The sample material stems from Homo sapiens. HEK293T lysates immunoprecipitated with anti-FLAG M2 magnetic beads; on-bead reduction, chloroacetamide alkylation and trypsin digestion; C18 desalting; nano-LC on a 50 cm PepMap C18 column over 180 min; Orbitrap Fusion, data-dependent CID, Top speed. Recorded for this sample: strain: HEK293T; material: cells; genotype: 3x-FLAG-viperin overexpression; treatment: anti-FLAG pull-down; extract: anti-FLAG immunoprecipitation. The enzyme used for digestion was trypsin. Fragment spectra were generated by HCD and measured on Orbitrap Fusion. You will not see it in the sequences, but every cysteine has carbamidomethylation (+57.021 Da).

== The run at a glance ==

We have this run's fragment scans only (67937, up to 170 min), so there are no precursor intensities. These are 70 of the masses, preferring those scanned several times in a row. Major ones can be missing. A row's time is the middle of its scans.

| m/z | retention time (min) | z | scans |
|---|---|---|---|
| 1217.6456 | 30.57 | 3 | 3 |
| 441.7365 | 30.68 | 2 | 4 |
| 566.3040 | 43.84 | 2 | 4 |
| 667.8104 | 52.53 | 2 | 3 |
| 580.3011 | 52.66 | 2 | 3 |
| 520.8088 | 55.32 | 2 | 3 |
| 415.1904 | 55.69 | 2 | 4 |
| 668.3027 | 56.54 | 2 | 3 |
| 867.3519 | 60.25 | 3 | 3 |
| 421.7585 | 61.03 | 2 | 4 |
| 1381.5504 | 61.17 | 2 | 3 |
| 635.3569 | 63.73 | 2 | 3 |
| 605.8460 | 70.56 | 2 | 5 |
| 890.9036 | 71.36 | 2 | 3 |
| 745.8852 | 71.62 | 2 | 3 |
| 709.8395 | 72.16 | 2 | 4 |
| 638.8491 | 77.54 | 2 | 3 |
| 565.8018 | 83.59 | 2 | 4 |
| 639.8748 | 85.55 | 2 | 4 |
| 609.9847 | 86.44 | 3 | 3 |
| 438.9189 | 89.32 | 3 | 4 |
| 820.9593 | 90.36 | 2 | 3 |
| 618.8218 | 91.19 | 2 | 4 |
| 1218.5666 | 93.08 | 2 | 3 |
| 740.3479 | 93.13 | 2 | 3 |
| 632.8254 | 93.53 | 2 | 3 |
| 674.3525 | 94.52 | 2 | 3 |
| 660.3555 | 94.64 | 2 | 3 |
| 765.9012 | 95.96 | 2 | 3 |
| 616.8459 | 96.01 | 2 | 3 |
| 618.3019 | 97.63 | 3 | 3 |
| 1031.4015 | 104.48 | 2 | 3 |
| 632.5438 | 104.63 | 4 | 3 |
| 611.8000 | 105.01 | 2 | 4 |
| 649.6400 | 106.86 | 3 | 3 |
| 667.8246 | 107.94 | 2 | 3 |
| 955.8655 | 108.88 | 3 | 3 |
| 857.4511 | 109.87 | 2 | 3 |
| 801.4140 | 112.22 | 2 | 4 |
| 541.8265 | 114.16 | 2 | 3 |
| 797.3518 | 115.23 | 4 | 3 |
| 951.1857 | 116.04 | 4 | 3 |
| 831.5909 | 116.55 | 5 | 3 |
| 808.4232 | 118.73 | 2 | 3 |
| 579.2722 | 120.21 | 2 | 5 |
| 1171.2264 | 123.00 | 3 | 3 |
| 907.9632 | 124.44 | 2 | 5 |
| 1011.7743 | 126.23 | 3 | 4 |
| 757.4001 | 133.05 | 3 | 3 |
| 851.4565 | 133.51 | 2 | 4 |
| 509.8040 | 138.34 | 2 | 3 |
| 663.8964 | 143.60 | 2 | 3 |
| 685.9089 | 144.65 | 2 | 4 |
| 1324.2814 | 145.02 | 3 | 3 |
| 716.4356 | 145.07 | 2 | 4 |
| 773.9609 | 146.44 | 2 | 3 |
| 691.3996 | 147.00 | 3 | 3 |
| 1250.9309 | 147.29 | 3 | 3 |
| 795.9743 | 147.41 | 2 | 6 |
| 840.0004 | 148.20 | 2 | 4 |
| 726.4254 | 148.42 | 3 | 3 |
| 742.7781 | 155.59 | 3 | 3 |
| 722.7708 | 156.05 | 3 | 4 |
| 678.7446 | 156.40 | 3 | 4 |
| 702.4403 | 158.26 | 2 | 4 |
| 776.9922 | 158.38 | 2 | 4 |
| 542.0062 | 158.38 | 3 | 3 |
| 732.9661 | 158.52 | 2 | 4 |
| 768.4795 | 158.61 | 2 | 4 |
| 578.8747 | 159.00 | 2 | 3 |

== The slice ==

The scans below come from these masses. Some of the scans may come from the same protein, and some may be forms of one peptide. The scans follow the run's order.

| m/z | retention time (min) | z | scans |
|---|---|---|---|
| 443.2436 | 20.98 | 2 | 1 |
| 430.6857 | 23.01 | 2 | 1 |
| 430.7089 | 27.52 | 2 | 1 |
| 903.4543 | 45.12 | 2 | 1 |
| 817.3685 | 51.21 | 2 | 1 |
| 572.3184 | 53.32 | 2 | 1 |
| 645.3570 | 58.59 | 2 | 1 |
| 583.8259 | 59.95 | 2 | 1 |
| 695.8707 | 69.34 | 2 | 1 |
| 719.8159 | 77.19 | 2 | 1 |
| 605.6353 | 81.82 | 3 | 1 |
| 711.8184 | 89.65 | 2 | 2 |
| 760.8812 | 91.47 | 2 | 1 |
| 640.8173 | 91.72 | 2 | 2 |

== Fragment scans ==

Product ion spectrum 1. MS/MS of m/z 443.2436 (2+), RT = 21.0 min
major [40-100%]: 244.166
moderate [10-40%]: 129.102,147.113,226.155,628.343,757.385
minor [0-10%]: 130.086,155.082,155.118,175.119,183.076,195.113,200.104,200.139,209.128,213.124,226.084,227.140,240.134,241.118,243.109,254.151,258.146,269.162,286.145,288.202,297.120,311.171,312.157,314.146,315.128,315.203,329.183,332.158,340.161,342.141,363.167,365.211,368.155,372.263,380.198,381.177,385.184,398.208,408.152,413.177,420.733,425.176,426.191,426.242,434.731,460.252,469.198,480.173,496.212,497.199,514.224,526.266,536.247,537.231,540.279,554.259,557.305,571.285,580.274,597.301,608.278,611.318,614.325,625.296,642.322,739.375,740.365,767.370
Best hit: KEANQAPK
Estimated confidence: 99%
Peak assignments: {"y1-H2O": 129.102, "y1-NH3": 130.086, "y1": 147.113, "internal QA": 200.104, "y2-H2O": 226.155, "y2-NH3": 227.140, "b2-H2O": 240.134, "b2-NH3": 241.118, "internal NQ": 243.109, "y2": 244.166, "b2": 258.146, "b5^2+": 286.145, "internal EAN-H2O": 297.120, "b3-H2O": 311.171, "b3-NH3": 312.157, "internal ANQ": 314.146, "internal EAN": 315.128, "y3": 315.203, "b3": 329.183, "internal ANQA": 385.184, "parent-NH3^2+": 434.731, "y5-NH3": 540.279, "b5-NH3": 554.259, "y5": 557.305, "b5": 571.285, "y6-NH3": 611.318, "a6": 614.325, "b6-NH3": 625.296, "y6": 628.343, "b6": 642.322, "b7": 739.375, "y7-NH3": 740.365, "y7": 757.385}

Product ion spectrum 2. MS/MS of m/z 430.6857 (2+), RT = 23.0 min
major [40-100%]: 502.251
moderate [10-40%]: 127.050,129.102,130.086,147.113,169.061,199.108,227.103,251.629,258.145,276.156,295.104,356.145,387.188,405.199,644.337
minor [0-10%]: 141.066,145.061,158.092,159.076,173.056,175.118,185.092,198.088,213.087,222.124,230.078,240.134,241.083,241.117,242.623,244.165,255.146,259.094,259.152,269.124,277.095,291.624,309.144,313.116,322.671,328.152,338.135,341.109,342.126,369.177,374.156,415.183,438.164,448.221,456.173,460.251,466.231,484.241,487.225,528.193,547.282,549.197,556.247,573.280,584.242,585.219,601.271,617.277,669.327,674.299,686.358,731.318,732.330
Best hit: EGGDPEEK
Estimated confidence: 99%
Peak assignments: {"y1-H2O": 129.102, "y1-NH3": 130.086, "internal GD-CO": 145.061, "y1": 147.113, "a2": 159.076, "b2-H2O": 169.061, "internal GD": 173.056, "internal DP-CO": 185.092, "internal PE-CO": 199.108, "internal DP": 213.087, "internal PE": 227.103, "internal GGD": 230.078, "internal EE-H2O": 241.083, "y4-H2O^2+": 242.623, "y4^2+": 251.629, "y2-H2O": 258.145, "internal EE": 259.094, "y2": 276.156, "y5^2+": 309.144, "internal PEE-H2O": 338.135, "b4-H2O": 341.109, "internal PEE": 356.145, "y3-H2O": 387.188, "y3": 405.199, "b5-H2O": 438.164, "b5": 456.173, "y4-H2O": 484.241, "y4": 502.251, "b6": 585.219, "y5": 617.277, "y6": 674.299, "y7": 731.318}

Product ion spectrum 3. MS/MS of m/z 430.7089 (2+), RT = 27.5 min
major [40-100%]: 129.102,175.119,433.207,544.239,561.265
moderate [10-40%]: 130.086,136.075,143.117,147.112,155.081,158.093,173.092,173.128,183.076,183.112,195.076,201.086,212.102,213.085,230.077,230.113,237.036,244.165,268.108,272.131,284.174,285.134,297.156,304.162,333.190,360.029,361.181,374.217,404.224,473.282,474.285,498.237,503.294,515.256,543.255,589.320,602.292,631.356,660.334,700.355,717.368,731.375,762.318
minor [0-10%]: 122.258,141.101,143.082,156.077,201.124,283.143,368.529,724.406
Best hit: EAVQEER
Estimated confidence: 99%
Peak assignments: {"y1-NH3": 158.093, "a2": 173.092, "y1": 175.119, "b2-H2O": 183.076, "b2": 201.086, "y4-H2O^2+": 272.131, "y2": 304.162, "y3": 433.207, "y4-H2O": 543.255, "y4-NH3": 544.239, "y4": 561.265, "y5": 660.334, "y6": 731.375}

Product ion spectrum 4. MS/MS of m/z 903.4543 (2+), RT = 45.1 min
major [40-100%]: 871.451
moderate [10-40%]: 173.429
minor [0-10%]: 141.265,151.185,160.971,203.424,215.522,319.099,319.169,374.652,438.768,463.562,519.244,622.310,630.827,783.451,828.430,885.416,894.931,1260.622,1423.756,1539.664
Best hit: unassigned

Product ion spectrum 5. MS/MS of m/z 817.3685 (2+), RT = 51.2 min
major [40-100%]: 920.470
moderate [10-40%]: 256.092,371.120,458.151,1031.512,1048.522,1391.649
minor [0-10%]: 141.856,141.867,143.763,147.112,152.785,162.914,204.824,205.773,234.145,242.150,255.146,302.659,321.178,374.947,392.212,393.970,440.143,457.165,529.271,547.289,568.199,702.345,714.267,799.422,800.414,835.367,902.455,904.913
Best hit: TN[-17.0265]GDSQQPSSSGLASSK
Estimated confidence: 70%
Runners-up: something unlisted (30%)
Peak assignments: {"y1": 147.112, "y2": 234.145, "internal GLA": 242.150, "b3": 256.092, "y3": 321.178, "b4": 371.120, "y4": 392.212, "b5-H2O": 440.143, "b5": 458.151, "b6-H2O": 568.199, "b7": 714.267, "y10-H2O": 902.455, "y10": 920.470, "y11-NH3": 1031.512, "y11": 1048.522}

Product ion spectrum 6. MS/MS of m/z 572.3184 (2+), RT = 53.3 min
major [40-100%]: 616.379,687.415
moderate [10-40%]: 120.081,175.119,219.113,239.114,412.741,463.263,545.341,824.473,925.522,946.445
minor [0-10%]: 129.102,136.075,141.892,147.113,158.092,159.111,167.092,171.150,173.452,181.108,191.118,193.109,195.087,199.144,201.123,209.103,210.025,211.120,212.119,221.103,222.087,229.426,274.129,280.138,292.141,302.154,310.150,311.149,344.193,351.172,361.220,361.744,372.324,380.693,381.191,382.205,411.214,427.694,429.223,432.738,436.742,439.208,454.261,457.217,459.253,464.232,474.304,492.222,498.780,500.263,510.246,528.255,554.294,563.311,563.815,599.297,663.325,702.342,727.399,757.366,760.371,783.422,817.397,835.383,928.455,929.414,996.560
Best hit: FATHAAALSVR
Estimated confidence: 99%
Peak assignments: {"imm. F": 120.081, "y1-NH3": 158.092, "y1": 175.119, "internal HA-CO": 181.108, "a2": 191.118, "internal LS": 201.123, "internal HA": 209.103, "internal TH-CO": 211.120, "b2": 219.113, "internal TH-H2O": 221.103, "internal TH": 239.114, "internal HAA": 280.138, "internal ATH-H2O": 292.141, "b3-H2O": 302.154, "internal ATH": 310.150, "y3-NH3": 344.193, "y3": 361.220, "internal ATHA": 381.191, "y8^2+": 412.741, "a4": 429.223, "b4-H2O": 439.208, "y9-H2O^2+": 454.261, "b4": 457.217, "y9^2+": 463.263, "y4": 474.304, "y10^2+": 498.780, "a5": 500.263, "b5-H2O": 510.246, "b5": 528.255, "y5": 545.341, "parent-H2O^2+": 563.311, "b6": 599.297, "y6": 616.379, "y7": 687.415, "b8": 783.422, "y8": 824.473, "y9": 925.522, "y10": 996.560}

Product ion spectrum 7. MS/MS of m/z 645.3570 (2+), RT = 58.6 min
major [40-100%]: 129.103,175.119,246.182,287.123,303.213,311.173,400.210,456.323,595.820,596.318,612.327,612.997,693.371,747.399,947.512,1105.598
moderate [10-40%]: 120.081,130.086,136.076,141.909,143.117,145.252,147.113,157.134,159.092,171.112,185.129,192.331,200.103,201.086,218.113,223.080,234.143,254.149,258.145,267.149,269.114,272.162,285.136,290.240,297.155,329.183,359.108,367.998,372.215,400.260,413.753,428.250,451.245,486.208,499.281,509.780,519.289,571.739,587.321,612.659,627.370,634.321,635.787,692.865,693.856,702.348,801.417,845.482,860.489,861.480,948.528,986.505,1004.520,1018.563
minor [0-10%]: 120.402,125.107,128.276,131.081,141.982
Best hit: LASASLLDTDKR
Estimated confidence: 99%
Peak assignments: {"a2": 157.134, "y1": 175.119, "b2": 185.129, "b3-H2O": 254.149, "b3": 272.162, "y2": 303.213, "y9^2+": 509.780, "y4": 519.289, "y5": 634.321, "y6": 747.399, "y7": 860.489, "y8": 947.512, "y9": 1018.563, "y10": 1105.598}

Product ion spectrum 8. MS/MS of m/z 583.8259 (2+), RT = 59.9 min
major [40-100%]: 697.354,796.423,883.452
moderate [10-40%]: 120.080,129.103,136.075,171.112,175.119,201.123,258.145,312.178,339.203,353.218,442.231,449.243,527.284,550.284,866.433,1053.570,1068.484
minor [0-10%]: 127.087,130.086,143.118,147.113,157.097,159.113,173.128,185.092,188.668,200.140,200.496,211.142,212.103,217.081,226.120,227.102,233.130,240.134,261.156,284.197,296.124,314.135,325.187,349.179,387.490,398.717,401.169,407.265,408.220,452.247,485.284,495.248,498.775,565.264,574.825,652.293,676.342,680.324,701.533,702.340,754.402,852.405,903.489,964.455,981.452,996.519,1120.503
Best hit: LGLSVFTHHR
Estimated confidence: 99%
Peak assignments: {"imm. F": 120.080, "a2": 143.118, "b2": 171.112, "internal LS-CO": 173.128, "y1": 175.119, "internal LS": 201.123, "internal GLS-H2O": 240.134, "internal GLS": 258.145, "b3": 284.197, "y2": 312.178, "y5^2+": 349.179, "b4-H2O": 353.218, "y6^2+": 398.717, "y7^2+": 442.231, "y3": 449.243, "y8^2+": 498.775, "y9^2+": 527.284, "y4": 550.284, "parent-H2O^2+": 574.825, "y5-NH3": 680.324, "y5": 697.354, "y6": 796.423, "y7-NH3": 866.433, "y7": 883.452, "y9": 1053.570}

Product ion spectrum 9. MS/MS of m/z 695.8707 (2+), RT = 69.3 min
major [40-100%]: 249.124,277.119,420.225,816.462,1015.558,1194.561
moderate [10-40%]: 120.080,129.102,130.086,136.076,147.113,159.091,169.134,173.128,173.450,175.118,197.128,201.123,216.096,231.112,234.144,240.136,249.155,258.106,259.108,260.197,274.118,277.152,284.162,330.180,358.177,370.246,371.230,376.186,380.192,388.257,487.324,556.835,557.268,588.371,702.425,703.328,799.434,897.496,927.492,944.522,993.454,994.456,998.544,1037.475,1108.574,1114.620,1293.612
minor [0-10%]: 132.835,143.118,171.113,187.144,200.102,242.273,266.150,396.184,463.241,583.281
Best hit: EFVAQNNTVQIK
Estimated confidence: 99%
Peak assignments: {"imm. F": 120.080, "y1-H2O": 129.102, "y1-NH3": 130.086, "internal VA-CO": 143.118, "y1": 147.113, "internal VA": 171.113, "internal TV-CO": 173.128, "internal AQ": 200.102, "internal TV": 201.123, "internal NT": 216.096, "a2": 249.124, "b2-H2O": 259.108, "y2": 260.197, "b2": 277.119, "b3-H2O": 358.177, "y3-H2O": 370.246, "y3-NH3": 371.230, "b3": 376.186, "y3": 388.257, "y4": 487.324, "b5-H2O": 557.268, "y5": 588.371, "y6": 702.425, "y7-NH3": 799.434, "y7": 816.462, "y8-NH3": 927.492, "y8": 944.522, "y9-NH3": 998.544, "y9": 1015.558, "y10": 1114.620}

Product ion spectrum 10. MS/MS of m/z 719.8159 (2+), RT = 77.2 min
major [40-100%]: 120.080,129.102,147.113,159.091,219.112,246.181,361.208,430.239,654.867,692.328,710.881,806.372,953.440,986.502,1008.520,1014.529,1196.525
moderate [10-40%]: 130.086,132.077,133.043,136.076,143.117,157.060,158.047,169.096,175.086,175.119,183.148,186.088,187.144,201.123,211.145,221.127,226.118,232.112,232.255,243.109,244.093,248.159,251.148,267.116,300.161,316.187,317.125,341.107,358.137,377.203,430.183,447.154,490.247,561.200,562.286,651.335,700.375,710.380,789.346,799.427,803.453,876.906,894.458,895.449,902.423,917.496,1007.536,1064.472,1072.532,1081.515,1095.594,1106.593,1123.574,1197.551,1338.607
Best hit: GGQDQFNW[+15.9949]EDVK
Estimated confidence: 90%
Peak assignments: {"imm. F": 120.080, "y1-H2O": 129.102, "y1-NH3": 130.086, "y1": 147.113, "imm. W": 159.091, "b3": 243.109, "y2": 246.181, "b4-NH3": 341.107, "b4": 358.137, "y3": 361.208, "internal W[+15.9949]ED": 447.154, "y4": 490.247, "internal NW[+15.9949]ED": 561.200, "y5": 692.328, "y6-NH3": 789.346, "y6": 806.372, "y7": 953.440, "y8-NH3": 1064.472, "y8": 1081.515, "y9": 1196.525}

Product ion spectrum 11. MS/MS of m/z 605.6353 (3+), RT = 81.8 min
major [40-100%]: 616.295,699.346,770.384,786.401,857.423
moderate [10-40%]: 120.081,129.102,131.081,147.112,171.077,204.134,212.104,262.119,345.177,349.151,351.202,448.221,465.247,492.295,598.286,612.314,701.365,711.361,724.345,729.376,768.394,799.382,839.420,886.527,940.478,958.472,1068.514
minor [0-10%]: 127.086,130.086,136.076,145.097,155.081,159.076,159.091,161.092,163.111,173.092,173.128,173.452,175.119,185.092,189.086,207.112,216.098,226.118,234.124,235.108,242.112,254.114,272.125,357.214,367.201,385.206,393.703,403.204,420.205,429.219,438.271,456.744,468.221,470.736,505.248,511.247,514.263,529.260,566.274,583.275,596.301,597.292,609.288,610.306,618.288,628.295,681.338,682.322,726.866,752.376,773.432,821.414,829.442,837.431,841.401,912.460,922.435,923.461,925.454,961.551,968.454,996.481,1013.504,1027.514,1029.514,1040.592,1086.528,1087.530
Best hit: KTDPSSLGATSASFNFGK
Estimated confidence: 99%
Peak assignments: {"imm. F": 120.081, "y1-H2O": 129.102, "y1-NH3": 130.086, "internal SA-CO": 131.081, "y1": 147.112, "internal SA": 159.076, "internal TS-CO": 161.092, "internal TS-H2O": 171.077, "b3^2+": 173.092, "internal PS": 185.092, "internal TS": 189.086, "y2": 204.134, "internal SF-CO": 207.112, "internal FN-CO": 234.124, "internal SF": 235.108, "internal PSS-H2O": 254.114, "internal FN": 262.119, "internal PSS": 272.125, "b3": 345.177, "internal SFN": 349.151, "y3": 351.202, "internal PSSL": 385.206, "b8^2+": 393.703, "y8-H2O^2+": 420.205, "b9^2+": 429.219, "y4-NH3": 448.221, "y4": 465.247, "b10-H2O^2+": 470.736, "b5-H2O": 511.247, "b11-H2O^2+": 514.263, "b5": 529.260, "b6-H2O": 598.286, "y5": 612.314, "b6": 616.295, "y6-H2O": 681.338, "y6-NH3": 682.322, "y6": 699.346, "b7-H2O": 711.361, "b15-NH3^2+": 724.345, "y15-H2O^2+": 726.866, "b7": 729.376, "y7-H2O": 752.376, "b8-H2O": 768.394, "y7": 770.384, "b8": 786.401, "a9": 829.442, "b9-H2O": 839.420, "b9": 857.423, "b10-H2O": 940.478, "b10": 958.472, "b11-H2O": 1027.514, "y10": 1029.514, "y11-H2O": 1068.514, "y11": 1086.528, "y11 iso1": 1087.530}

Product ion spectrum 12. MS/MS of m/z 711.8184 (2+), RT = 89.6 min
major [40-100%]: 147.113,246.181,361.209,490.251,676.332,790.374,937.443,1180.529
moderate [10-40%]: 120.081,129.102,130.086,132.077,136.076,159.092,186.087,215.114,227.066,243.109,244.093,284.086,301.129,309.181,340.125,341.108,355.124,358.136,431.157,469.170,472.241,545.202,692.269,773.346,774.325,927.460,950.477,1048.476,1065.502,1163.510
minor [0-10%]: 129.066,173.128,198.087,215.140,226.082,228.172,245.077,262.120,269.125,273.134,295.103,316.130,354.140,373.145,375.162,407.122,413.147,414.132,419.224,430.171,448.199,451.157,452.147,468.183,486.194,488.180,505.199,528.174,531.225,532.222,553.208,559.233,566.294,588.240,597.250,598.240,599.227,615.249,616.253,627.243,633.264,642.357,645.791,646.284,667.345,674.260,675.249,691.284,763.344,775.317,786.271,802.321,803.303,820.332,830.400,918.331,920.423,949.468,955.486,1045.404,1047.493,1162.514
Compared with scan 10, the neutral mass is about 16.00 Da lighter. Shared peaks include that scan's b3, b4, y1, y2, y3 and y4. Shifted by that mass: scan 10's y5 to 676.332, y6 to 790.374, y7 to 937.443, y8 to 1065.502, y9 to 1180.529.
Best hit: GGQDQFNWEDVK
Estimated confidence: 99%
Peak assignments: {"imm. F": 120.081, "y1-H2O": 129.102, "y1-NH3": 130.086, "y1": 147.113, "imm. W": 159.092, "internal GQ": 186.087, "a3": 215.114, "b3-NH3": 226.082, "internal ED-H2O": 227.066, "y2-H2O": 228.172, "b3": 243.109, "internal QD": 244.093, "internal ED": 245.077, "y2": 246.181, "internal FN": 262.120, "internal NW-CO": 273.134, "internal NW": 301.129, "internal WE": 316.130, "b4-H2O": 340.125, "b4-NH3": 341.108, "b4": 358.136, "y3": 361.209, "internal WED-H2O": 413.147, "internal NWE": 430.171, "internal WED": 431.157, "internal FNW": 448.199, "b5-H2O": 468.183, "b5-NH3": 469.170, "y4-H2O": 472.241, "b5": 486.194, "y4": 490.251, "internal NWED": 545.202, "b6-H2O": 615.249, "b6": 633.264, "y10-H2O^2+": 645.791, "y10-NH3^2+": 646.284, "y5": 676.332, "y6-NH3": 773.346, "y6": 790.374, "y7-NH3": 920.423, "y7": 937.443, "b9-NH3": 1045.404, "y8-H2O": 1047.493, "y8-NH3": 1048.476, "y8": 1065.502, "y9-H2O": 1162.514, "y9-NH3": 1163.510, "y9": 1180.529}

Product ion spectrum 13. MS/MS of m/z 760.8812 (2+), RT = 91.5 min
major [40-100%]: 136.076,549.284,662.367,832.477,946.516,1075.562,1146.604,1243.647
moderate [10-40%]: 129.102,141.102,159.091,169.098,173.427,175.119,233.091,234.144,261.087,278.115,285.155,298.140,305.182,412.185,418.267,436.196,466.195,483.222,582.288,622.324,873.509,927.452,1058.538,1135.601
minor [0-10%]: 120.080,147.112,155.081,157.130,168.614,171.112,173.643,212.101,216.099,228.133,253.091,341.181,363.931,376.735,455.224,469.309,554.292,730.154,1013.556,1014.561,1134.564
Best hit: YNPAENAVLLCTR
Estimated confidence: 99%
Peak assignments: {"imm. Y": 136.076, "internal PA-CO": 141.102, "internal PA": 169.098, "internal AV": 171.112, "y1": 175.119, "internal NP": 212.101, "b2-NH3": 261.087, "b2": 278.115, "internal NAV": 285.155, "internal PAE": 298.140, "internal NPAE": 412.185, "y3": 436.196, "internal PAENA": 483.222, "y4": 549.284, "internal PAENAV": 582.288, "y11^2+": 622.324, "y5": 662.367, "y7": 832.477, "y8": 946.516, "y9-NH3": 1058.538, "y9": 1075.562, "y10": 1146.604, "y11": 1243.647}

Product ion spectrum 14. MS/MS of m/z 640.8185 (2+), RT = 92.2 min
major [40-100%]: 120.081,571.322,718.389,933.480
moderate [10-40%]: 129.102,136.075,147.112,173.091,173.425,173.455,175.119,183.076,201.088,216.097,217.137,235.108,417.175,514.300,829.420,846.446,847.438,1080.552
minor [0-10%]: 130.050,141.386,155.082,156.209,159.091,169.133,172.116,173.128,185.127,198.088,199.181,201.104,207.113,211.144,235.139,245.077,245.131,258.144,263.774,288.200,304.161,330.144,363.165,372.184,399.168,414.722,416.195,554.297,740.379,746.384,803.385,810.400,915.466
Best hit: EAFSQFGPIER
Estimated confidence: 99%
Peak assignments: {"imm. F": 120.081, "internal GP": 155.082, "a2": 173.091, "y1": 175.119, "b2-H2O": 183.076, "internal SQ-H2O": 198.088, "b2": 201.088, "internal FS-CO": 207.113, "internal PI": 211.144, "internal SQ": 216.097, "internal FS": 235.108, "y2": 304.161, "b3-H2O": 330.144, "internal FSQ": 363.165, "y7-H2O^2+": 414.722, "b4-H2O": 417.175, "y4": 514.300, "y5-NH3": 554.297, "y5": 571.322, "y6": 718.389, "y7-NH3": 829.420, "y7": 846.446, "y8-H2O": 915.466, "y8": 933.480, "y9": 1080.552}

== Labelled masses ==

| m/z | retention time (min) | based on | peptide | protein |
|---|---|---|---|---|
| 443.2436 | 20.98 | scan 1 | KEANQAPK | LRRC59 |
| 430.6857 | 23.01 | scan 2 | EGGDPEEK | MMTAG2 |
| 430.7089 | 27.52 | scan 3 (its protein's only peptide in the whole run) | EAVQEER | RXRB (or a close relative) (rests on one peptide) |
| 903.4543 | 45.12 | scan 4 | unknown | - |
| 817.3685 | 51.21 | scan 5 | TN[-17.0265]GDSQQPSSSGLASSK (uncertain) | NUP50, if the peptide is right |
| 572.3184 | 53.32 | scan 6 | FATHAAALSVR | SFPQ |
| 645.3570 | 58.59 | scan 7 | LASASLLDTDKR | AATF |
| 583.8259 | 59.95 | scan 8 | LGLSVFTHHR | MMTAG2 |
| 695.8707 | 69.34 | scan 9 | EFVAQNNTVQIK | VAC14 |
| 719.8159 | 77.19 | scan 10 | GGQDQFNW[+15.9949]EDVK | MMTAG2 |
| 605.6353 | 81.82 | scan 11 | KTDPSSLGATSASFNFGK | NUP50 |
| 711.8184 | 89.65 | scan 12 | GGQDQFNWEDVK | MMTAG2 |
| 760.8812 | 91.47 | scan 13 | YNPAENAVLLCTR | COPA |
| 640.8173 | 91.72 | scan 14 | EAFSQFGPIER | SFPQ |

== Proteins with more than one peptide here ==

- Scans 2, 8, 10 and 12: 3 peptides of Multiple myeloma tumor-associated protein 2 (MMTAG2, Q9BU76). These scans cover residues 11-22, 106-113 and 143-152 of its 263 residues.
- Scans 6 and 14: 2 peptides of Splicing factor, proline- and glutamine-rich (SFPQ, P23246). These scans cover residues 366-376 and 389-399 of its 707 residues.